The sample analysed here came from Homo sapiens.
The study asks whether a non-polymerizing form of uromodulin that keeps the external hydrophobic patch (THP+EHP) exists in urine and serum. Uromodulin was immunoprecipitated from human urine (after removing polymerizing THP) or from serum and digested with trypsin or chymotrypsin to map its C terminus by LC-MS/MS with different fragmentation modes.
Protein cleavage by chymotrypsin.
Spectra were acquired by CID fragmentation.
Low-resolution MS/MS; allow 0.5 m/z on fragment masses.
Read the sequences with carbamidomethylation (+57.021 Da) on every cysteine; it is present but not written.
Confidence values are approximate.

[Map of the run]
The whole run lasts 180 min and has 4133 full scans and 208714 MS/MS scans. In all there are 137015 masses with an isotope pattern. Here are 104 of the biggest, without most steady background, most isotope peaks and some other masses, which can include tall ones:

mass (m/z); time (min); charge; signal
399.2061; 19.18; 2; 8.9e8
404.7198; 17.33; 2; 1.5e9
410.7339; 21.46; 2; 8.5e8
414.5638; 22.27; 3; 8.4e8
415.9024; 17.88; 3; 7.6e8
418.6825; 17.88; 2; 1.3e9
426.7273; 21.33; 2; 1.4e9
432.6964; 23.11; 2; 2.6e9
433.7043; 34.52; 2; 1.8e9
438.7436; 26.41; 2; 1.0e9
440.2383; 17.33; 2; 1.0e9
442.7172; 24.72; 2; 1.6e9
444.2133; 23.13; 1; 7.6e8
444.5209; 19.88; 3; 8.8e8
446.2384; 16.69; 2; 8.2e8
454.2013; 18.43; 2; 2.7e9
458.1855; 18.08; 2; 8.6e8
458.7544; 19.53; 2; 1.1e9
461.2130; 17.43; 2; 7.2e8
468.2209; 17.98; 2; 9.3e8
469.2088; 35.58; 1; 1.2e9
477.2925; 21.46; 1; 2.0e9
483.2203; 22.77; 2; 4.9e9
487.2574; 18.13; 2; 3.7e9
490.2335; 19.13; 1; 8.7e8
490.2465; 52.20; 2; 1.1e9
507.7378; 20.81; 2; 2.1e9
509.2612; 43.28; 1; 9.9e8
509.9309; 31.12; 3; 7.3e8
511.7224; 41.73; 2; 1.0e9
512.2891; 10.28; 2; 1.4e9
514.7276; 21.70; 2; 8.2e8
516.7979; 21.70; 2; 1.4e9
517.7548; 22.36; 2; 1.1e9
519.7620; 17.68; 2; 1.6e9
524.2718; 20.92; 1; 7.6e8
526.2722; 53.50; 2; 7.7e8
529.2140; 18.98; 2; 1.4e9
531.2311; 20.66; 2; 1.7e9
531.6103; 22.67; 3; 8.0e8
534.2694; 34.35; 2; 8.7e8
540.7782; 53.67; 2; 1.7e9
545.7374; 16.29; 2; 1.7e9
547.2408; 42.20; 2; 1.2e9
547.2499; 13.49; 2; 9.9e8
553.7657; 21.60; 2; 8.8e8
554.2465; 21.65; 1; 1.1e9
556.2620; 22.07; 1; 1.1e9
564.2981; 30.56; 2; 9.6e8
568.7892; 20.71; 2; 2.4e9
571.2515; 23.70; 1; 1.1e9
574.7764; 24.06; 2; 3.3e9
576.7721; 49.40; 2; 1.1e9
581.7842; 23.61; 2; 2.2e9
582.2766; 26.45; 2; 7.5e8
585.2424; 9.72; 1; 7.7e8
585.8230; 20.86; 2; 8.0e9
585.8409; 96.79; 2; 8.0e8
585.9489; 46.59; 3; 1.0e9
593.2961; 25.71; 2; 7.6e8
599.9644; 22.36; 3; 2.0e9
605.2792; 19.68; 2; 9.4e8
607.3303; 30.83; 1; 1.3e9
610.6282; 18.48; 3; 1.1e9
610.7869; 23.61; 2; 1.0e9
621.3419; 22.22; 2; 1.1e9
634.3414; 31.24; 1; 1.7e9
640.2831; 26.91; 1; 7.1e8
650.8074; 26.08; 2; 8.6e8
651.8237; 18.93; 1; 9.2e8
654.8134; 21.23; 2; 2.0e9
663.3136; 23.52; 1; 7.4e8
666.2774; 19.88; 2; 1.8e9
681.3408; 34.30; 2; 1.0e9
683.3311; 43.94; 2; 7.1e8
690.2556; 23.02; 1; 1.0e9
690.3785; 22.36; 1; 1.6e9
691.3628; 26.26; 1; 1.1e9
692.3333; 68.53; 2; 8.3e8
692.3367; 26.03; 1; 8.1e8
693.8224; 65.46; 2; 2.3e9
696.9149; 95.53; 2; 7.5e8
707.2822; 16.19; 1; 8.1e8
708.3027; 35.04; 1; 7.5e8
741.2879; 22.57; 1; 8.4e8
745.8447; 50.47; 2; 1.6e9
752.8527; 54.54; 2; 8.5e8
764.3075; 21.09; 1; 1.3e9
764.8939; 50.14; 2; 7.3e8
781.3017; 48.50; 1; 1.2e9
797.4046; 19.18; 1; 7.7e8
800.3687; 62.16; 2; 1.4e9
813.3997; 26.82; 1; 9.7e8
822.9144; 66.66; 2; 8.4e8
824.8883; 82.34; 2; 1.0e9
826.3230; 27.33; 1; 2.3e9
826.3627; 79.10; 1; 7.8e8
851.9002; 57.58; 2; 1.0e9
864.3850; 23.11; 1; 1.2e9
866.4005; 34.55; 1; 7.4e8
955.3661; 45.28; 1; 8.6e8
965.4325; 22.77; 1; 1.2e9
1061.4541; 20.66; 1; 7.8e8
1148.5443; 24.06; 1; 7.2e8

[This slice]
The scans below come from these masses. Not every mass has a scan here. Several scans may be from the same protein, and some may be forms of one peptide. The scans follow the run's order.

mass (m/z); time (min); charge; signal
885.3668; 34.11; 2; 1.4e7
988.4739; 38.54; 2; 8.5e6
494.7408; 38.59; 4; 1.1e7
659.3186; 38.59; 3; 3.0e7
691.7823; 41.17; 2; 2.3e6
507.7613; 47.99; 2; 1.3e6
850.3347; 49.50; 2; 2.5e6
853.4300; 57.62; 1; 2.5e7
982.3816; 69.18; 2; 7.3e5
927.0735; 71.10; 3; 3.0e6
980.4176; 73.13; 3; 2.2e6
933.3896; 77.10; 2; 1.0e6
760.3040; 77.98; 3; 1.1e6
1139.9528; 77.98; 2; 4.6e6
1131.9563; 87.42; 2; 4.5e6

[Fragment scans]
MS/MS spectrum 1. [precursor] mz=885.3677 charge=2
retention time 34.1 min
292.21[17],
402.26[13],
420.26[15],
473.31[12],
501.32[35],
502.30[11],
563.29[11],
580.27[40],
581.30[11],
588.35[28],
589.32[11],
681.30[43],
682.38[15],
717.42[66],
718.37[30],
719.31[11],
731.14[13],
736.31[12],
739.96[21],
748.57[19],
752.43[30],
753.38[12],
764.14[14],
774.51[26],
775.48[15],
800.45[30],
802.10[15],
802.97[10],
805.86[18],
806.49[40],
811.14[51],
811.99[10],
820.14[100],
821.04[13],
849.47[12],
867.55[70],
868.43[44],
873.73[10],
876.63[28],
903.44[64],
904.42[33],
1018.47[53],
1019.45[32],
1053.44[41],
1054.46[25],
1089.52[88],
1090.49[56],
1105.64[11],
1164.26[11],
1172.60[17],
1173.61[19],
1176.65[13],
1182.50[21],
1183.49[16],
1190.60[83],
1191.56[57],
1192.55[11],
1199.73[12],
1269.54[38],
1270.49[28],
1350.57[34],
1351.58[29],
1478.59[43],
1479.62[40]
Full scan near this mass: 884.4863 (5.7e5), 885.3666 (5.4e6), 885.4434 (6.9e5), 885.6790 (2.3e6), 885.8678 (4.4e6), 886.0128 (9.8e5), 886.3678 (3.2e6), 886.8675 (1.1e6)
Proposed sequence: ARCISEGEDATCQCL
How sure: 0.99
Fragment assignments:
292.21[17] <y2+>,
402.26[13] <y3-H2O+>,
420.26[15] <y3+>,
473.31[12] <a4+>,
501.32[35] <b4+>,
502.30[11] <b4+ isotope>,
563.29[11] <y4-NH3+>,
580.27[40] <y4+>,
581.30[11] <y4+ isotope>,
588.35[28] <b5+>,
589.32[11] <b5+ isotope>,
681.30[43] <y5+>,
682.38[15] <y5+ isotope>,
717.42[66] <b6+>,
718.37[30] <b6+ isotope>,
719.31[11] <unknown>,
731.14[13] <unknown>,
736.31[12] <unknown>,
739.96[21] <b13++>,
748.57[19] <unknown>,
752.43[30] <y6+>,
753.38[12] <y6+ isotope>,
764.14[14] <unknown>,
774.51[26] <b7+>,
775.48[15] <b7+ isotope>,
800.45[30] <unknown>,
802.10[15] <unknown>,
802.97[10] <unknown>,
805.86[18] <unknown>,
806.49[40] <unknown>,
811.14[51] <unknown>,
811.99[10] <unknown>,
820.14[100] <unknown>,
821.04[13] <unknown>,
849.47[12] <unknown>,
867.55[70] <y7+>,
868.43[44] <y7+ isotope>,
873.73[10] <unknown>,
876.63[28] <p-H2O++>,
903.44[64] <b8+>,
904.42[33] <b8+ isotope>,
1018.47[53] <b9+>,
1019.45[32] <b9+ isotope>,
1053.44[41] <y9+>,
1054.46[25] <y9+ isotope>,
1089.52[88] <b10+>,
1090.49[56] <b10+ isotope>,
1105.64[11] <unknown>,
1164.26[11] <unknown>,
1172.60[17] <b11-H2O+>,
1173.61[19] <b11-NH3+>,
1176.65[13] <unknown>,
1182.50[21] <y10+>,
1183.49[16] <y10+ isotope>,
1190.60[83] <b11+>,
1191.56[57] <b11+ isotope>,
1192.55[11] <unknown>,
1199.73[12] <unknown>,
1269.54[38] <y11+>,
1270.49[28] <y11+ isotope>,
1350.57[34] <b12+>,
1351.58[29] <b12+ isotope>,
1478.59[43] <b13+>,
1479.62[40] <b13+ isotope>

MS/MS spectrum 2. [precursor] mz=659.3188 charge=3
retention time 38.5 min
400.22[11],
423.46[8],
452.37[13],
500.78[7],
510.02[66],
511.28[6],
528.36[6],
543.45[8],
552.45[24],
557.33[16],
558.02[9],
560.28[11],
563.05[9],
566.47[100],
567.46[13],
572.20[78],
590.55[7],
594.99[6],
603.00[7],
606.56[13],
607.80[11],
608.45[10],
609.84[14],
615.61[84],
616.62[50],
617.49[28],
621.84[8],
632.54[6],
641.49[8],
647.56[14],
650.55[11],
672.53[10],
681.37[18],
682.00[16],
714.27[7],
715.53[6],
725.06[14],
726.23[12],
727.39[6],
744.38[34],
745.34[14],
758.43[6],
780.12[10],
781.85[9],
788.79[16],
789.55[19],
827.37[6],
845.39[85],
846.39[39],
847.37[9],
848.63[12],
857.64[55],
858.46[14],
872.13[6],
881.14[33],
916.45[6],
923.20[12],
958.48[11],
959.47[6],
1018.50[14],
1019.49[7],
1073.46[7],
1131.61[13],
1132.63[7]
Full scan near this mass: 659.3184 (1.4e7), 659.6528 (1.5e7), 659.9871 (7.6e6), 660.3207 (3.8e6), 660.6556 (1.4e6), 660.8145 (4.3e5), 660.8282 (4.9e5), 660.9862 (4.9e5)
Proposed sequence: SKTRVSEDN(+0.98)ITESQHML
How sure: 0.90
Fragment assignments:
400.22[11] <y3+>,
423.46[8] <y7++>,
452.37[13] <b8++>,
500.78[7] <b9-H2O++>,
510.02[66] <b9++>,
511.28[6] <y4-NH3+>,
528.36[6] <unknown>,
543.45[8] <unknown>,
552.45[24] <unknown>,
557.33[16] <b10-H2O++>,
558.02[9] <unknown>,
560.28[11] <unknown>,
563.05[9] <unknown>,
566.47[100] <b10++>,
567.46[13] <unknown>,
572.20[78] <b15+++ or b5+>,
590.55[7] <unknown>,
594.99[6] <y10++>,
603.00[7] <unknown>,
606.56[13] <unknown>,
607.80[11] <unknown>,
608.45[10] <unknown>,
609.84[14] <unknown>,
615.61[84] <unknown>,
616.62[50] <unknown>,
617.49[28] <unknown>,
621.84[8] <unknown>,
632.54[6] <unknown>,
641.49[8] <b6-H2O+>,
647.56[14] <unknown>,
650.55[11] <unknown>,
672.53[10] <b12-H2O++>,
681.37[18] <b12++>,
682.00[16] <unknown>,
714.27[7] <unknown>,
715.53[6] <unknown>,
725.06[14] <b13++>,
726.23[12] <unknown>,
727.39[6] <unknown>,
744.38[34] <y6+>,
745.34[14] <y6+ isotope>,
758.43[6] <unknown>,
780.12[10] <b14-H2O++>,
781.85[9] <unknown>,
788.79[16] <b14++>,
789.55[19] <unknown>,
827.37[6] <y7-H2O+>,
845.39[85] <y7+>,
846.39[39] <y7+ isotope>,
847.37[9] <unknown>,
848.63[12] <b15-H2O++>,
857.64[55] <b15++>,
858.46[14] <unknown>,
872.13[6] <y15-H2O++>,
881.14[33] <y15++>,
916.45[6] <unknown>,
923.20[12] <b16++>,
958.48[11] <y8+>,
959.47[6] <y8+ isotope>,
1018.50[14] <b9+>,
1019.49[7] <b9+ isotope>,
1073.46[7] <y9+>,
1131.61[13] <b10+>,
1132.63[7] <b10+ isotope>

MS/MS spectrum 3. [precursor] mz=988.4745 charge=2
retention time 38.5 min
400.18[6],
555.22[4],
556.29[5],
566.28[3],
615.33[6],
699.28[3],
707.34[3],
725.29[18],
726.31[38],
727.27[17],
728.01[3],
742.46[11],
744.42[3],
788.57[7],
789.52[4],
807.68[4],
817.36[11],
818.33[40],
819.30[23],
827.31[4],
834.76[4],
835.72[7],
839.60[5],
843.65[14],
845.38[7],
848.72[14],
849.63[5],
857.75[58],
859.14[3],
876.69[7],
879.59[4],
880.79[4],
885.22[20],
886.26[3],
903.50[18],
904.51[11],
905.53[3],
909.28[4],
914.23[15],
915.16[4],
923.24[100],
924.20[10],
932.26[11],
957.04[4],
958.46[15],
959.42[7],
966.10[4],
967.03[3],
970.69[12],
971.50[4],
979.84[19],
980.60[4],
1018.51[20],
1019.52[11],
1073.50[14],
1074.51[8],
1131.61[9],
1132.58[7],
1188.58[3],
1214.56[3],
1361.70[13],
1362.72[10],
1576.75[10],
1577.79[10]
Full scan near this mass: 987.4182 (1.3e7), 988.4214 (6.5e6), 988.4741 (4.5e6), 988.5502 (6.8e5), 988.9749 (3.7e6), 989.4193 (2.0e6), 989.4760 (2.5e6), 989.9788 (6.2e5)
The same neutral mass as scan 2, in a different charge state and at about the same time. Recurring here: scan 2's b10+, b15++, b16++, y3+, y6+, y7+, y8+ and y9+.
Proposed sequence: SKTRVSEDN(+0.98)ITESQHML
How sure: 0.99
Fragment assignments:
400.18[6] <y3+>,
555.22[4] <b5-NH3+>,
556.29[5] <unknown>,
566.28[3] <unknown>,
615.33[6] <y5+>,
699.28[3] <unknown>,
707.34[3] <unknown>,
725.29[18] <unknown>,
726.31[38] <y6-H2O+>,
727.27[17] <y6-H2O+ isotope>,
728.01[3] <unknown>,
742.46[11] <unknown>,
744.42[3] <y6+>,
788.57[7] <b7+>,
789.52[4] <unknown>,
807.68[4] <unknown>,
817.36[11] <unknown>,
818.33[40] <unknown>,
819.30[23] <unknown>,
827.31[4] <y7-H2O+>,
834.76[4] <unknown>,
835.72[7] <unknown>,
839.60[5] <unknown>,
843.65[14] <unknown>,
845.38[7] <y7+>,
848.72[14] <unknown>,
849.63[5] <unknown>,
857.75[58] <b15++>,
859.14[3] <unknown>,
876.69[7] <unknown>,
879.59[4] <unknown>,
880.79[4] <unknown>,
885.22[20] <unknown>,
886.26[3] <unknown>,
903.50[18] <b8+>,
904.51[11] <b8+ isotope>,
905.53[3] <unknown>,
909.28[4] <unknown>,
914.23[15] <unknown>,
915.16[4] <unknown>,
923.24[100] <b16++>,
924.20[10] <unknown>,
932.26[11] <unknown>,
957.04[4] <unknown>,
958.46[15] <y8+>,
959.42[7] <y8+ isotope>,
966.10[4] <unknown>,
967.03[3] <unknown>,
970.69[12] <unknown>,
971.50[4] <unknown>,
979.84[19] <unknown>,
980.60[4] <unknown>,
1018.51[20] <b9+>,
1019.52[11] <b9+ isotope>,
1073.50[14] <y9+>,
1074.51[8] <y9+ isotope>,
1131.61[9] <b10+>,
1132.58[7] <b10+ isotope>,
1188.58[3] <y10+>,
1214.56[3] <b11-H2O+>,
1361.70[13] <b12+>,
1362.72[10] <b12+ isotope>,
1576.75[10] <b14+>,
1577.79[10] <b14+ isotope>

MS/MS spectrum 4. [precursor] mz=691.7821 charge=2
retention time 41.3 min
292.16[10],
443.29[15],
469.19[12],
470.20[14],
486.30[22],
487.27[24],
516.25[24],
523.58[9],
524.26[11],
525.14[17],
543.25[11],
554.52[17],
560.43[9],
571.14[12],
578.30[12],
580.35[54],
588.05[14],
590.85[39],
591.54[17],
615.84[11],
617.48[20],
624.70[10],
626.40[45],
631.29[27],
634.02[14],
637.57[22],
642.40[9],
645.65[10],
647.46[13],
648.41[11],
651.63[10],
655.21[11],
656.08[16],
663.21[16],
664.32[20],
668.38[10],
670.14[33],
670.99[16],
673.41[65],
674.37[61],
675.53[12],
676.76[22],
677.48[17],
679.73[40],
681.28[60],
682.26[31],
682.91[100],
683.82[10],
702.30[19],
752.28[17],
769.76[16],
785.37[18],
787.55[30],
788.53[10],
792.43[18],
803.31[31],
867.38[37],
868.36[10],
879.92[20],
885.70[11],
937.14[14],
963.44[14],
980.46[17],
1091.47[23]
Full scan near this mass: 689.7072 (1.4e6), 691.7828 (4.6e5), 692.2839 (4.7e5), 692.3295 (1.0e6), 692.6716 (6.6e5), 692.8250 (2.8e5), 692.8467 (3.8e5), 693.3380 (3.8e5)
Against scan 1, the neutral mass is about 387.17 Da lighter. Recurring here: scan 1's y2+, y4+, y5+, y6+ and y7+. Moved by the same mass: that scan's b8+ to 516.25 (b5+ here), b9+ to 631.29 (b6+ here), b10+ to 702.30 (b7+ here), b11+ to 803.31 (b8+ here), b12+ to 963.44 (b9+ here).
Proposed sequence: ISEGEDATCQCL
How sure: 0.99
Fragment assignments:
292.16[10] <y2+>,
443.29[15] <unknown>,
469.19[12] <unknown>,
470.20[14] <unknown>,
486.30[22] <unknown>,
487.27[24] <unknown>,
516.25[24] <b5+>,
523.58[9] <unknown>,
524.26[11] <unknown>,
525.14[17] <unknown>,
543.25[11] <unknown>,
554.52[17] <unknown>,
560.43[9] <unknown>,
571.14[12] <unknown>,
578.30[12] <unknown>,
580.35[54] <y4+>,
588.05[14] <unknown>,
590.85[39] <unknown>,
591.54[17] <unknown>,
615.84[11] <unknown>,
617.48[20] <unknown>,
624.70[10] <unknown>,
626.40[45] <unknown>,
631.29[27] <b6+>,
634.02[14] <unknown>,
637.57[22] <unknown>,
642.40[9] <unknown>,
645.65[10] <unknown>,
647.46[13] <unknown>,
648.41[11] <unknown>,
651.63[10] <unknown>,
655.21[11] <unknown>,
656.08[16] <unknown>,
663.21[16] <unknown>,
664.32[20] <unknown>,
668.38[10] <unknown>,
670.14[33] <unknown>,
670.99[16] <unknown>,
673.41[65] <unknown>,
674.37[61] <unknown>,
675.53[12] <unknown>,
676.76[22] <unknown>,
677.48[17] <unknown>,
679.73[40] <unknown>,
681.28[60] <y5+>,
682.26[31] <y5+ isotope>,
682.91[100] <p-H2O++>,
683.82[10] <unknown>,
702.30[19] <b7+>,
752.28[17] <y6+>,
769.76[16] <unknown>,
785.37[18] <b8-H2O+>,
787.55[30] <unknown>,
788.53[10] <unknown>,
792.43[18] <unknown>,
803.31[31] <b8+>,
867.38[37] <y7+>,
868.36[10] <y7+ isotope>,
879.92[20] <unknown>,
885.70[11] <unknown>,
937.14[14] <unknown>,
963.44[14] <b9+>,
980.46[17] <unknown>,
1091.47[23] <b10+>

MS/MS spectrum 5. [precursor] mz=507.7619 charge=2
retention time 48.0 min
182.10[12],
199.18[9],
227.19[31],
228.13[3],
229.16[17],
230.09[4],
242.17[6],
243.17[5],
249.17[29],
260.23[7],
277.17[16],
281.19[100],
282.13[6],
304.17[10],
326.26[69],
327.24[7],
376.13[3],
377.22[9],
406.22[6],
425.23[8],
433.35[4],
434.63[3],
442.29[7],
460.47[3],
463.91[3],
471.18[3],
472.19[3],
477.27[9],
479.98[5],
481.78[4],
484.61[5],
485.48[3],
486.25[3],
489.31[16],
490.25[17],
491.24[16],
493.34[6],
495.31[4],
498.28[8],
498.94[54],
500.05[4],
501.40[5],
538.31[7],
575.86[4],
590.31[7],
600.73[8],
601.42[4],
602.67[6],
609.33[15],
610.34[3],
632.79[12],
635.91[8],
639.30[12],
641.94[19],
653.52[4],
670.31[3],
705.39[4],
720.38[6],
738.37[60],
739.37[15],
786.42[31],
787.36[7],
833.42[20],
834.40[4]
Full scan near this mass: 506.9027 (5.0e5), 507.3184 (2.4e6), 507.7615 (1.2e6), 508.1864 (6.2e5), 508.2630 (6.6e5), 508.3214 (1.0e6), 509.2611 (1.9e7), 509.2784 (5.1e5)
Proposed sequence: YIEALDKY
How sure: 0.99
Fragment assignments:
182.10[12] <y1+>,
199.18[9] <unknown>,
227.19[31] <unknown>,
228.13[3] <unknown>,
229.16[17] <unknown>,
230.09[4] <unknown>,
242.17[6] <unknown>,
243.17[5] <unknown>,
249.17[29] <a2+>,
260.23[7] <unknown>,
277.17[16] <b2+>,
281.19[100] <unknown>,
282.13[6] <unknown>,
304.17[10] <unknown>,
326.26[69] <unknown>,
327.24[7] <unknown>,
376.13[3] <unknown>,
377.22[9] <unknown>,
406.22[6] <b3+>,
425.23[8] <y3+>,
433.35[4] <unknown>,
434.63[3] <unknown>,
442.29[7] <unknown>,
460.47[3] <unknown>,
463.91[3] <unknown>,
471.18[3] <unknown>,
472.19[3] <unknown>,
477.27[9] <b4+>,
479.98[5] <unknown>,
481.78[4] <unknown>,
484.61[5] <unknown>,
485.48[3] <unknown>,
486.25[3] <unknown>,
489.31[16] <unknown>,
490.25[17] <unknown>,
491.24[16] <unknown>,
493.34[6] <unknown>,
495.31[4] <unknown>,
498.28[8] <unknown>,
498.94[54] <p-H2O++>,
500.05[4] <unknown>,
501.40[5] <unknown>,
538.31[7] <y4+>,
575.86[4] <unknown>,
590.31[7] <b5+>,
600.73[8] <unknown>,
601.42[4] <unknown>,
602.67[6] <unknown>,
609.33[15] <y5+>,
610.34[3] <y5+ isotope>,
632.79[12] <unknown>,
635.91[8] <unknown>,
639.30[12] <unknown>,
641.94[19] <unknown>,
653.52[4] <unknown>,
670.31[3] <unknown>,
705.39[4] <b6+>,
720.38[6] <y6-H2O+>,
738.37[60] <y6+>,
739.37[15] <y6+ isotope>,
786.42[31] <unknown>,
787.36[7] <unknown>,
833.42[20] <b7+>,
834.40[4] <unknown>

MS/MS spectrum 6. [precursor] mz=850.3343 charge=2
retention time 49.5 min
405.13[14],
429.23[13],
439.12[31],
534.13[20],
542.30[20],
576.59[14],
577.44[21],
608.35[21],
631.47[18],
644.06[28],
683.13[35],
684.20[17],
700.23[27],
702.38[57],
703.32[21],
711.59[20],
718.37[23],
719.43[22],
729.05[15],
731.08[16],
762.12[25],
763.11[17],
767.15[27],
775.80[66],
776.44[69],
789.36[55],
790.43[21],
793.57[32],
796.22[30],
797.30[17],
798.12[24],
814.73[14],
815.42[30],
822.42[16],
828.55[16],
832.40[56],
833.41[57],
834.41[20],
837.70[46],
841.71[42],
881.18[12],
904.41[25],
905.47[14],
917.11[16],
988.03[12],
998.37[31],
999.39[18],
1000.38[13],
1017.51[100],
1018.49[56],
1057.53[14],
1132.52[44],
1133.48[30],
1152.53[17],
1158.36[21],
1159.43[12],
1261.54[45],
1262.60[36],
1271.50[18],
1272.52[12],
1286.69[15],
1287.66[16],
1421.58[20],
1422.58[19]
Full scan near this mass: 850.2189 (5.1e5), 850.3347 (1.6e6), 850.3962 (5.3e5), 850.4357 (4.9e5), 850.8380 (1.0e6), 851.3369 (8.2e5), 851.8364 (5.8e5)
Proposed sequence: AGDGKLCSDIDECEM
How sure: 0.99
Fragment assignments:
405.13[14] <unknown>,
429.23[13] <b5+>,
439.12[31] <y3+>,
534.13[20] <unknown>,
542.30[20] <b6+>,
576.59[14] <unknown>,
577.44[21] <unknown>,
608.35[21] <unknown>,
631.47[18] <b12++>,
644.06[28] <unknown>,
683.13[35] <y5+>,
684.20[17] <y5+ isotope>,
700.23[27] <unknown>,
702.38[57] <b7+>,
703.32[21] <b7+ isotope>,
711.59[20] <unknown>,
718.37[23] <unknown>,
719.43[22] <unknown>,
729.05[15] <y12++>,
731.08[16] <unknown>,
762.12[25] <unknown>,
763.11[17] <unknown>,
767.15[27] <unknown>,
775.80[66] <b14++>,
776.44[69] <unknown>,
789.36[55] <b8+>,
790.43[21] <b8+ isotope>,
793.57[32] <unknown>,
796.22[30] <y6+>,
797.30[17] <y6+ isotope>,
798.12[24] <unknown>,
814.73[14] <unknown>,
815.42[30] <unknown>,
822.42[16] <unknown>,
828.55[16] <unknown>,
832.40[56] <unknown>,
833.41[57] <unknown>,
834.41[20] <unknown>,
837.70[46] <unknown>,
841.71[42] <p-H2O++>,
881.18[12] <unknown>,
904.41[25] <b9+>,
905.47[14] <b9+ isotope>,
917.11[16] <unknown>,
988.03[12] <unknown>,
998.37[31] <y8+>,
999.39[18] <y8+ isotope>,
1000.38[13] <unknown>,
1017.51[100] <b10+>,
1018.49[56] <b10+ isotope>,
1057.53[14] <unknown>,
1132.52[44] <b11+>,
1133.48[30] <b11+ isotope>,
1152.53[17] <unknown>,
1158.36[21] <y9+>,
1159.43[12] <y9+ isotope>,
1261.54[45] <b12+>,
1262.60[36] <b12+ isotope>,
1271.50[18] <y10+>,
1272.52[12] <y10+ isotope>,
1286.69[15] <unknown>,
1287.66[16] <unknown>,
1421.58[20] <b13+>,
1422.58[19] <b13+ isotope>

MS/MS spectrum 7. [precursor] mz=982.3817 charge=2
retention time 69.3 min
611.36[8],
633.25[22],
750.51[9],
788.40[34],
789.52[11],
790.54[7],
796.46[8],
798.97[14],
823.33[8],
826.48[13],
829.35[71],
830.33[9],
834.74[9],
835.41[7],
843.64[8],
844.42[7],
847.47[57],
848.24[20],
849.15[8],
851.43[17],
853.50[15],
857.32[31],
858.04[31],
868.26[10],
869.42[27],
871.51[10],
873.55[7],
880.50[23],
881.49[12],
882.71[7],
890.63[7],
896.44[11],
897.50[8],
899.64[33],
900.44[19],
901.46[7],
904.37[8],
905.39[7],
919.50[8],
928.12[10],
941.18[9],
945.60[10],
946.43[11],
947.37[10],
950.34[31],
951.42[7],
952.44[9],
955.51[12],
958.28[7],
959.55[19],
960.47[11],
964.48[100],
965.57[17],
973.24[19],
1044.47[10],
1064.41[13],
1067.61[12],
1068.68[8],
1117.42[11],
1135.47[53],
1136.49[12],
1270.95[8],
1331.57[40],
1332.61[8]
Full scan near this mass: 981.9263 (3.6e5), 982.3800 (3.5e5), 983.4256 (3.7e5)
Proposed sequence: IMVSDQDDCAPVGCSM(+15.99)Y
How sure: 0.90
Fragment assignments:
611.36[8] <unknown>,
633.25[22] <y5+>,
750.51[9] <unknown>,
788.40[34] <unknown>,
789.52[11] <unknown>,
790.54[7] <unknown>,
796.46[8] <unknown>,
798.97[14] <unknown>,
823.33[8] <unknown>,
826.48[13] <unknown>,
829.35[71] <y7+>,
830.33[9] <y7+ isotope>,
834.74[9] <unknown>,
835.41[7] <unknown>,
843.64[8] <unknown>,
844.42[7] <unknown>,
847.47[57] <unknown>,
848.24[20] <unknown>,
849.15[8] <unknown>,
851.43[17] <unknown>,
853.50[15] <unknown>,
857.32[31] <unknown>,
858.04[31] <unknown>,
868.26[10] <unknown>,
869.42[27] <unknown>,
871.51[10] <unknown>,
873.55[7] <unknown>,
880.50[23] <unknown>,
881.49[12] <unknown>,
882.71[7] <unknown>,
890.63[7] <unknown>,
896.44[11] <unknown>,
897.50[8] <unknown>,
899.64[33] <unknown>,
900.44[19] <unknown>,
901.46[7] <unknown>,
904.37[8] <b8+>,
905.39[7] <unknown>,
919.50[8] <unknown>,
928.12[10] <unknown>,
941.18[9] <unknown>,
945.60[10] <unknown>,
946.43[11] <unknown>,
947.37[10] <unknown>,
950.34[31] <unknown>,
951.42[7] <unknown>,
952.44[9] <unknown>,
955.51[12] <unknown>,
958.28[7] <unknown>,
959.55[19] <unknown>,
960.47[11] <unknown>,
964.48[100] <unknown>,
965.57[17] <unknown>,
973.24[19] <unknown>,
1044.47[10] <unknown>,
1064.41[13] <b9+>,
1067.61[12] <unknown>,
1068.68[8] <unknown>,
1117.42[11] <b10-H2O+>,
1135.47[53] <b10+>,
1136.49[12] <b10+ isotope>,
1270.95[8] <unknown>,
1331.57[40] <b12+>,
1332.61[8] <b12+ isotope>

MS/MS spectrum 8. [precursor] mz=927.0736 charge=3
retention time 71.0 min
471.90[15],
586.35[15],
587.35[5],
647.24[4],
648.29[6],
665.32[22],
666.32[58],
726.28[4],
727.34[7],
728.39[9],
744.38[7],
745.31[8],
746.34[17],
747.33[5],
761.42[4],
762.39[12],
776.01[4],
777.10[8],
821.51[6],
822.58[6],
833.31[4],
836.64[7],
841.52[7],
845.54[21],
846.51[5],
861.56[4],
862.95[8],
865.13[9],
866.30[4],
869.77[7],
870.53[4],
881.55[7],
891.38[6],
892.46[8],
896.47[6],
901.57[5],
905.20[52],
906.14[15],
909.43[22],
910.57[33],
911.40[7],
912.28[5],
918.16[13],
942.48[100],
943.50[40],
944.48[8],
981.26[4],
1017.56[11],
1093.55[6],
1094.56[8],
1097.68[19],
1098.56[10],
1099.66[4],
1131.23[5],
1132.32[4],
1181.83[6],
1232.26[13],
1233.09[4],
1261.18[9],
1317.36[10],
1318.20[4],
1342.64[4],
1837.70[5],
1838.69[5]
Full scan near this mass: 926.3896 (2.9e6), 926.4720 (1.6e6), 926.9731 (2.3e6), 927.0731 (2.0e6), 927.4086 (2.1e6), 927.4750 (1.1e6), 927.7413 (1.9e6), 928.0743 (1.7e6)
Proposed sequence: AGDGKLCSDIDECEMGVPVCPPASSK
How sure: 0.90
Fragment assignments:
471.90[15] <y9++>,
586.35[15] <y6+>,
587.35[5] <y6+ isotope>,
647.24[4] <unknown>,
648.29[6] <unknown>,
665.32[22] <unknown>,
666.32[58] <unknown>,
726.28[4] <unknown>,
727.34[7] <unknown>,
728.39[9] <y7-H2O+>,
744.38[7] <unknown>,
745.31[8] <unknown>,
746.34[17] <y7+>,
747.33[5] <y7+ isotope>,
761.42[4] <unknown>,
762.39[12] <unknown>,
776.01[4] <b14++>,
777.10[8] <unknown>,
821.51[6] <unknown>,
822.58[6] <unknown>,
833.31[4] <unknown>,
836.64[7] <unknown>,
841.52[7] <b15++>,
845.54[21] <y8+>,
846.51[5] <y8+ isotope>,
861.56[4] <unknown>,
862.95[8] <unknown>,
865.13[9] <unknown>,
866.30[4] <unknown>,
869.77[7] <b16++>,
870.53[4] <unknown>,
881.55[7] <unknown>,
891.38[6] <unknown>,
892.46[8] <unknown>,
896.47[6] <unknown>,
901.57[5] <unknown>,
905.20[52] <unknown>,
906.14[15] <unknown>,
909.43[22] <unknown>,
910.57[33] <b17-H2O++>,
911.40[7] <unknown>,
912.28[5] <unknown>,
918.16[13] <unknown>,
942.48[100] <y9+>,
943.50[40] <y9+ isotope>,
944.48[8] <unknown>,
981.26[4] <unknown>,
1017.56[11] <b10+ or b19++>,
1093.55[6] <unknown>,
1094.56[8] <unknown>,
1097.68[19] <b20++>,
1098.56[10] <y11+>,
1099.66[4] <y11+ isotope>,
1131.23[5] <unknown>,
1132.32[4] <unknown>,
1181.83[6] <unknown>,
1232.26[13] <unknown>,
1233.09[4] <unknown>,
1261.18[9] <unknown>,
1317.36[10] <b25++ or y24-H2O++>,
1318.20[4] <unknown>,
1342.64[4] <unknown>,
1837.70[5] <b17+>,
1838.69[5] <b17+ isotope>

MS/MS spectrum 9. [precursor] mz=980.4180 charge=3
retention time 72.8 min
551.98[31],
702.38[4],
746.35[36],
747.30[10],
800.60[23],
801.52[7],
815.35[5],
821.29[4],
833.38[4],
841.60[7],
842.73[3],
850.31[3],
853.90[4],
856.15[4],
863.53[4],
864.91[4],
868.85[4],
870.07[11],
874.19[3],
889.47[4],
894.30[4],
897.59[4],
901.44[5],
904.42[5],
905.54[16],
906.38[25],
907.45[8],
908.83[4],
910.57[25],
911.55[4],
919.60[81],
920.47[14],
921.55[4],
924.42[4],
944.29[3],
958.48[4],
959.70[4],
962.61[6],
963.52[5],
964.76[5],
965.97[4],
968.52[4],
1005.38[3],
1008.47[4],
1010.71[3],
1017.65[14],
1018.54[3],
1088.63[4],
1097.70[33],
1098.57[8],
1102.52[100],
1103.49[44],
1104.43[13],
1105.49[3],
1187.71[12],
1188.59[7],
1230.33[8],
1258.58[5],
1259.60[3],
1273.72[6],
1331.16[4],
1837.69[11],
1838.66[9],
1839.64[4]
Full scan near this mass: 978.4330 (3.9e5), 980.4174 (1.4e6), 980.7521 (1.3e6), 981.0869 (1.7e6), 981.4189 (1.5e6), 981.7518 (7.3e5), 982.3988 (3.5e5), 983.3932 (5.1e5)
Relative to scan 8, this peptide measures about 160.03 Da heavier. The peaks in common include that scan's b16++, b17+ and b20++. Moved by the same mass, divided by the ion's charge: that scan's y6+ to 746.35 (y7+ here), y7+ to 906.38 (y8+ here), y8+ to 1005.38 (y9+ here), y9+ to 1102.52 (y10+ here), y9++ to 551.98 (y10++ here).
Proposed sequence: AGDGKLCSDIDECEMGVPVCPPASSKC
How sure: 0.90
Fragment assignments:
551.98[31] <y10++>,
702.38[4] <unknown>,
746.35[36] <y7+>,
747.30[10] <y7+ isotope>,
800.60[23] <unknown>,
801.52[7] <unknown>,
815.35[5] <unknown>,
821.29[4] <unknown>,
833.38[4] <unknown>,
841.60[7] <unknown>,
842.73[3] <unknown>,
850.31[3] <unknown>,
853.90[4] <unknown>,
856.15[4] <unknown>,
863.53[4] <unknown>,
864.91[4] <unknown>,
868.85[4] <unknown>,
870.07[11] <b16++>,
874.19[3] <unknown>,
889.47[4] <unknown>,
894.30[4] <unknown>,
897.59[4] <unknown>,
901.44[5] <unknown>,
904.42[5] <unknown>,
905.54[16] <unknown>,
906.38[25] <y8+>,
907.45[8] <y8+ isotope>,
908.83[4] <unknown>,
910.57[25] <b17-H2O++>,
911.55[4] <unknown>,
919.60[81] <b17++>,
920.47[14] <unknown>,
921.55[4] <unknown>,
924.42[4] <unknown>,
944.29[3] <unknown>,
958.48[4] <unknown>,
959.70[4] <unknown>,
962.61[6] <unknown>,
963.52[5] <unknown>,
964.76[5] <unknown>,
965.97[4] <unknown>,
968.52[4] <unknown>,
1005.38[3] <y9+>,
1008.47[4] <b19-H2O++>,
1010.71[3] <unknown>,
1017.65[14] <b19++>,
1018.54[3] <unknown>,
1088.63[4] <unknown>,
1097.70[33] <b20++>,
1098.57[8] <unknown>,
1102.52[100] <y10+>,
1103.49[44] <y10+ isotope>,
1104.43[13] <unknown>,
1105.49[3] <unknown>,
1187.71[12] <unknown>,
1188.59[7] <unknown>,
1230.33[8] <b23++>,
1258.58[5] <y12+>,
1259.60[3] <y12+ isotope>,
1273.72[6] <b24++>,
1331.16[4] <unknown>,
1837.69[11] <b17+>,
1838.66[9] <b17+ isotope>,
1839.64[4] <unknown>

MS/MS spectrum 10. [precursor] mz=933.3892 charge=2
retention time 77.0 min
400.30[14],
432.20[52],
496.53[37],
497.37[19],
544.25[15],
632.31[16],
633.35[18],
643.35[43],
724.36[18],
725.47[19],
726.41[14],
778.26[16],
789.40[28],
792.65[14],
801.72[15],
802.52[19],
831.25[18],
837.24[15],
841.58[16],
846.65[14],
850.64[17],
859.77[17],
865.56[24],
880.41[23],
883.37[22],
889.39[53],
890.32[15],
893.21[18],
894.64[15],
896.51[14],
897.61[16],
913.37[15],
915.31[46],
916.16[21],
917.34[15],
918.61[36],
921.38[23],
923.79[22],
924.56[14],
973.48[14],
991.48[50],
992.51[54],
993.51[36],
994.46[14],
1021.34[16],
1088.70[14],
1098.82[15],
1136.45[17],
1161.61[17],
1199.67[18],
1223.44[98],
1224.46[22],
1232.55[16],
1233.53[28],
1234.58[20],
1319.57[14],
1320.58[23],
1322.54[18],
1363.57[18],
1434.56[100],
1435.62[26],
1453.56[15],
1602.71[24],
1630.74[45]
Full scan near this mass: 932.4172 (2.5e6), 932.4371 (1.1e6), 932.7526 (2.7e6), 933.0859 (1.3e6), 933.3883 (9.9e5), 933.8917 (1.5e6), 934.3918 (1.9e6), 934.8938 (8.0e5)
Proposed sequence: VAEIMVSDQDDCAPVGC
How sure: 0.99
Fragment assignments:
400.30[14] <unknown>,
432.20[52] <y4+>,
496.53[37] <unknown>,
497.37[19] <unknown>,
544.25[15] <b5+>,
632.31[16] <unknown>,
633.35[18] <unknown>,
643.35[43] <b6+>,
724.36[18] <unknown>,
725.47[19] <unknown>,
726.41[14] <unknown>,
778.26[16] <y7+>,
789.40[28] <unknown>,
792.65[14] <unknown>,
801.72[15] <unknown>,
802.52[19] <unknown>,
831.25[18] <unknown>,
837.24[15] <unknown>,
841.58[16] <unknown>,
846.65[14] <unknown>,
850.64[17] <unknown>,
859.77[17] <unknown>,
865.56[24] <unknown>,
880.41[23] <unknown>,
883.37[22] <unknown>,
889.39[53] <unknown>,
890.32[15] <unknown>,
893.21[18] <y8+>,
894.64[15] <unknown>,
896.51[14] <unknown>,
897.61[16] <unknown>,
913.37[15] <unknown>,
915.31[46] <unknown>,
916.16[21] <unknown>,
917.34[15] <unknown>,
918.61[36] <unknown>,
921.38[23] <unknown>,
923.79[22] <unknown>,
924.56[14] <unknown>,
973.48[14] <b9+>,
991.48[50] <unknown>,
992.51[54] <unknown>,
993.51[36] <unknown>,
994.46[14] <unknown>,
1021.34[16] <y9+>,
1088.70[14] <unknown>,
1098.82[15] <unknown>,
1136.45[17] <y10+>,
1161.61[17] <unknown>,
1199.67[18] <unknown>,
1223.44[98] <y11+>,
1224.46[22] <y11+ isotope>,
1232.55[16] <unknown>,
1233.53[28] <unknown>,
1234.58[20] <unknown>,
1319.57[14] <unknown>,
1320.58[23] <unknown>,
1322.54[18] <y12+>,
1363.57[18] <b12+>,
1434.56[100] <b13+>,
1435.62[26] <b13+ isotope>,
1453.56[15] <y13+>,
1602.71[24] <a15+>,
1630.74[45] <b15+>

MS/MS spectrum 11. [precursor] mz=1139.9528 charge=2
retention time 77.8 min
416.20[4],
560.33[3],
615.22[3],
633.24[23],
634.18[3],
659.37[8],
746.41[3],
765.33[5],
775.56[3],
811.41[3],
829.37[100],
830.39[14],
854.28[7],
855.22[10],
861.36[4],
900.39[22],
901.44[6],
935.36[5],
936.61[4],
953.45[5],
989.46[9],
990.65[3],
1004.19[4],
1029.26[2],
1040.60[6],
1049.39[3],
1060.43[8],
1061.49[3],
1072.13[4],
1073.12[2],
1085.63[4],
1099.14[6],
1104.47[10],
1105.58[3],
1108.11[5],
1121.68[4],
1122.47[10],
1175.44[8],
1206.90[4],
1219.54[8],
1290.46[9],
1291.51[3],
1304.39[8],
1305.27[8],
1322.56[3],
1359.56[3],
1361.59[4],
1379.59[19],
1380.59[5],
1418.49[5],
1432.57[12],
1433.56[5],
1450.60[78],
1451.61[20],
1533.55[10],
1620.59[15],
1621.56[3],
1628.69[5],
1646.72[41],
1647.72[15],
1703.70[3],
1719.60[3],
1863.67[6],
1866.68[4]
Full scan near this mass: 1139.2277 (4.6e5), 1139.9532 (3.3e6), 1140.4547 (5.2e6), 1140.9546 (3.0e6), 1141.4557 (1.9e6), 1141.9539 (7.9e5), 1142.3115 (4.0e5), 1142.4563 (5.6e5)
Compared with scan 7, this peptide measures about 315.14 Da heavier. The peaks in common include that scan's y5+ and y7+. Moved by the same mass: that scan's b8+ to 1219.54 (b11+ here), b9+ to 1379.59 (b12+ here), b10+ to 1450.60 (b13+ here), b12+ to 1646.72 (b15+ here).
Proposed sequence: VAEIM(+15.99)VSDQDDCAPVGCSM(+15.99)Y
How sure: 0.99
Fragment assignments:
416.20[4] <y3+>,
560.33[3] <b5+>,
615.22[3] <y5-H2O+>,
633.24[23] <y5+>,
634.18[3] <y5+ isotope>,
659.37[8] <b6+>,
746.41[3] <b7+>,
765.33[5] <unknown>,
775.56[3] <unknown>,
811.41[3] <y7-H2O+>,
829.37[100] <y7+>,
830.39[14] <y7+ isotope>,
854.28[7] <unknown>,
855.22[10] <unknown>,
861.36[4] <b8+>,
900.39[22] <y8+>,
901.44[6] <y8+ isotope>,
935.36[5] <unknown>,
936.61[4] <unknown>,
953.45[5] <unknown>,
989.46[9] <b9+>,
990.65[3] <b9+ isotope>,
1004.19[4] <unknown>,
1029.26[2] <unknown>,
1040.60[6] <unknown>,
1049.39[3] <unknown>,
1060.43[8] <y9+>,
1061.49[3] <y9+ isotope>,
1072.13[4] <unknown>,
1073.12[2] <unknown>,
1085.63[4] <unknown>,
1099.14[6] <unknown>,
1104.47[10] <b10+>,
1105.58[3] <b10+ isotope>,
1108.11[5] <unknown>,
1121.68[4] <unknown>,
1122.47[10] <unknown>,
1175.44[8] <y10+>,
1206.90[4] <unknown>,
1219.54[8] <b11+>,
1290.46[9] <y11+>,
1291.51[3] <y11+ isotope>,
1304.39[8] <unknown>,
1305.27[8] <unknown>,
1322.56[3] <unknown>,
1359.56[3] <unknown>,
1361.59[4] <b12-H2O+>,
1379.59[19] <b12+>,
1380.59[5] <b12+ isotope>,
1418.49[5] <y12+>,
1432.57[12] <b13-H2O+>,
1433.56[5] <unknown>,
1450.60[78] <b13+>,
1451.61[20] <b13+ isotope>,
1533.55[10] <y13+>,
1620.59[15] <y14+>,
1621.56[3] <y14+ isotope>,
1628.69[5] <b15-H2O+>,
1646.72[41] <b15+>,
1647.72[15] <b15+ isotope>,
1703.70[3] <b16+>,
1719.60[3] <y15+>,
1863.67[6] <b17+>,
1866.68[4] <y16+>

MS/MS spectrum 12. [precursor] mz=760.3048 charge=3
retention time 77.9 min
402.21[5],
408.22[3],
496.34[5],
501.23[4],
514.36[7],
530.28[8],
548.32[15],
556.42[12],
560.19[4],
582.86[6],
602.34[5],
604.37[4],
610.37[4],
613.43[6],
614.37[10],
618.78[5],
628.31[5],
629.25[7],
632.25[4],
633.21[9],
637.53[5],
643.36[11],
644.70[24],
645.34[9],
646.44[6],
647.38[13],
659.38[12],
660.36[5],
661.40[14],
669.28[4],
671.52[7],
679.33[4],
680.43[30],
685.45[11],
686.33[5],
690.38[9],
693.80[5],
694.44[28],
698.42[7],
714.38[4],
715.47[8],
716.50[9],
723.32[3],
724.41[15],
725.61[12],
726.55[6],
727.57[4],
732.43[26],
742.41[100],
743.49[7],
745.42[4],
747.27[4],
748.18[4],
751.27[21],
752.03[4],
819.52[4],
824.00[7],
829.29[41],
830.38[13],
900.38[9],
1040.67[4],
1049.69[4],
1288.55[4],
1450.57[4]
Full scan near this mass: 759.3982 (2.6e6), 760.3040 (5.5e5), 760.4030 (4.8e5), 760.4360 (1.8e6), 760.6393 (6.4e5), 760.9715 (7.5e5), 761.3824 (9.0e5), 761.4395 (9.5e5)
Same neutral mass as scan 11, at another charge and at about the same time. The peaks in common include that scan's b5+, b6+, b13+, y5+, y7+ and y8+.
Proposed sequence: VAEIM(+15.99)VSDQDDCAPVGCSM(+15.99)Y
How sure: 0.90
Fragment assignments:
402.21[5] <unknown>,
408.22[3] <unknown>,
496.34[5] <unknown>,
501.23[4] <unknown>,
514.36[7] <unknown>,
530.28[8] <unknown>,
548.32[15] <unknown>,
556.42[12] <unknown>,
560.19[4] <b5+>,
582.86[6] <unknown>,
602.34[5] <unknown>,
604.37[4] <unknown>,
610.37[4] <b11++>,
613.43[6] <unknown>,
614.37[10] <unknown>,
618.78[5] <unknown>,
628.31[5] <unknown>,
629.25[7] <unknown>,
632.25[4] <unknown>,
633.21[9] <y5+>,
637.53[5] <unknown>,
643.36[11] <unknown>,
644.70[24] <unknown>,
645.34[9] <unknown>,
646.44[6] <unknown>,
647.38[13] <unknown>,
659.38[12] <b6+>,
660.36[5] <b6+ isotope>,
661.40[14] <unknown>,
669.28[4] <unknown>,
671.52[7] <unknown>,
679.33[4] <unknown>,
680.43[30] <unknown>,
685.45[11] <unknown>,
686.33[5] <unknown>,
690.38[9] <b12++>,
693.80[5] <unknown>,
694.44[28] <unknown>,
698.42[7] <unknown>,
714.38[4] <unknown>,
715.47[8] <unknown>,
716.50[9] <unknown>,
723.32[3] <unknown>,
724.41[15] <unknown>,
725.61[12] <unknown>,
726.55[6] <unknown>,
727.57[4] <unknown>,
732.43[26] <y6+>,
742.41[100] <unknown>,
743.49[7] <unknown>,
745.42[4] <unknown>,
747.27[4] <unknown>,
748.18[4] <unknown>,
751.27[21] <unknown>,
752.03[4] <unknown>,
819.52[4] <unknown>,
824.00[7] <b15++>,
829.29[41] <y7+>,
830.38[13] <y7+ isotope>,
900.38[9] <y8+>,
1040.67[4] <unknown>,
1049.69[4] <unknown>,
1288.55[4] <unknown>,
1450.57[4] <b13+>

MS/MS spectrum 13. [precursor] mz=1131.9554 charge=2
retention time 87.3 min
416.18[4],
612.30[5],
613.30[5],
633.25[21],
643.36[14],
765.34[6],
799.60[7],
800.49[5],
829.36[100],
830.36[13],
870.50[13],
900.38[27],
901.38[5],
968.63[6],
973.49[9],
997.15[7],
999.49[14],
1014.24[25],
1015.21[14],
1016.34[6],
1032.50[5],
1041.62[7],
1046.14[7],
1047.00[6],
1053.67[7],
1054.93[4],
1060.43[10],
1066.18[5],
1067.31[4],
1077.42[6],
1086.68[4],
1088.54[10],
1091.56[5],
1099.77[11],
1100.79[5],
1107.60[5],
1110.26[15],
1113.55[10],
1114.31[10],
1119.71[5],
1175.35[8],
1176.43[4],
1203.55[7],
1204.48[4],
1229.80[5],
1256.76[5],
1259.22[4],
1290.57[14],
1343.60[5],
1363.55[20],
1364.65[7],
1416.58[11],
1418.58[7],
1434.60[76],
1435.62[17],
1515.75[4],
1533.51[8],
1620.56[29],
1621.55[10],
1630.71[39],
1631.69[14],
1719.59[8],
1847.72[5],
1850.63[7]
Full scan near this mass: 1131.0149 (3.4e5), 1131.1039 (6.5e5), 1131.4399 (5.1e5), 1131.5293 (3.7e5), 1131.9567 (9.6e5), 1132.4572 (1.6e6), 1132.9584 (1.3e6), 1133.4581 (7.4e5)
Compared with scan 11, the neutral mass is about 15.99 Da lighter. Shared peaks include that scan's y8+, y9+, y10+, y11+, y12+, y13+, y14+ and y15+. Shifted by that mass: scan 11's b6+ to 643.36, b9+ to 973.49, b10+ to 1088.54, b11+ to 1203.55, b12+ to 1363.55.
Proposed sequence: VAEIMVSDQDDCAPVGCSM(+15.99)Y
How sure: 0.99
Fragment assignments:
416.18[4] <y3+>,
612.30[5] <unknown>,
613.30[5] <unknown>,
633.25[21] <y5+>,
643.36[14] <b6+>,
765.34[6] <unknown>,
799.60[7] <unknown>,
800.49[5] <unknown>,
829.36[100] <y7+>,
830.36[13] <y7+ isotope>,
870.50[13] <unknown>,
900.38[27] <y8+>,
901.38[5] <y8+ isotope>,
968.63[6] <unknown>,
973.49[9] <b9+>,
997.15[7] <unknown>,
999.49[14] <unknown>,
1014.24[25] <unknown>,
1015.21[14] <unknown>,
1016.34[6] <unknown>,
1032.50[5] <unknown>,
1041.62[7] <unknown>,
1046.14[7] <unknown>,
1047.00[6] <unknown>,
1053.67[7] <unknown>,
1054.93[4] <unknown>,
1060.43[10] <y9+>,
1066.18[5] <unknown>,
1067.31[4] <unknown>,
1077.42[6] <unknown>,
1086.68[4] <unknown>,
1088.54[10] <b10+>,
1091.56[5] <unknown>,
1099.77[11] <unknown>,
1100.79[5] <unknown>,
1107.60[5] <unknown>,
1110.26[15] <unknown>,
1113.55[10] <unknown>,
1114.31[10] <unknown>,
1119.71[5] <unknown>,
1175.35[8] <y10+>,
1176.43[4] <y10+ isotope>,
1203.55[7] <b11+>,
1204.48[4] <b11+ isotope>,
1229.80[5] <unknown>,
1256.76[5] <unknown>,
1259.22[4] <unknown>,
1290.57[14] <y11+>,
1343.60[5] <unknown>,
1363.55[20] <b12+>,
1364.65[7] <b12+ isotope>,
1416.58[11] <b13-H2O+>,
1418.58[7] <y12+>,
1434.60[76] <b13+>,
1435.62[17] <b13+ isotope>,
1515.75[4] <unknown>,
1533.51[8] <y13+>,
1620.56[29] <y14+>,
1621.55[10] <y14+ isotope>,
1630.71[39] <b15+>,
1631.69[14] <b15+ isotope>,
1719.59[8] <y15+>,
1847.72[5] <b17+>,
1850.63[7] <y16+>

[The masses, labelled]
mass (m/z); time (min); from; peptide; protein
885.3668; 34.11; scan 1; ARCISEGEDATCQCL; EGF
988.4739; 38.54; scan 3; SKTRVSEDN(+0.98)ITESQHML; EGF
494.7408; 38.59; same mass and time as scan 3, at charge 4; SKTRVSEDN(+0.98)ITESQHML; EGF
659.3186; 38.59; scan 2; SKTRVSEDN(+0.98)ITESQHML; EGF
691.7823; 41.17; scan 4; ISEGEDATCQCL; EGF
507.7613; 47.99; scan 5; YIEALDKY; EGF
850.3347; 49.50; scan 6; AGDGKLCSDIDECEM; EGF
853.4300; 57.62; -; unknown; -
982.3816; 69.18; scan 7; IMVSDQDDCAPVGCSM(+15.99)Y; EGF
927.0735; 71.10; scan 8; AGDGKLCSDIDECEMGVPVCPPASSK; EGF
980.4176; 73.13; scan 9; AGDGKLCSDIDECEMGVPVCPPASSKC; EGF
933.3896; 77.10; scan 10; VAEIMVSDQDDCAPVGC; EGF
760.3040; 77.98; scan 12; VAEIM(+15.99)VSDQDDCAPVGCSM(+15.99)Y; EGF
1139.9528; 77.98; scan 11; VAEIM(+15.99)VSDQDDCAPVGCSM(+15.99)Y; EGF
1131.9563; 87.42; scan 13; VAEIMVSDQDDCAPVGCSM(+15.99)Y; EGF

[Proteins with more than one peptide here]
- Scans 1, 2, 3, 4, 5, 6, 7, 8, 9, 10, 11, 12 and 13: 10 peptides of Pro-epidermal growth factor (EGF, P01133). These scans cover residues 807-858, 862-888 and 992-999 of its 1207 residues.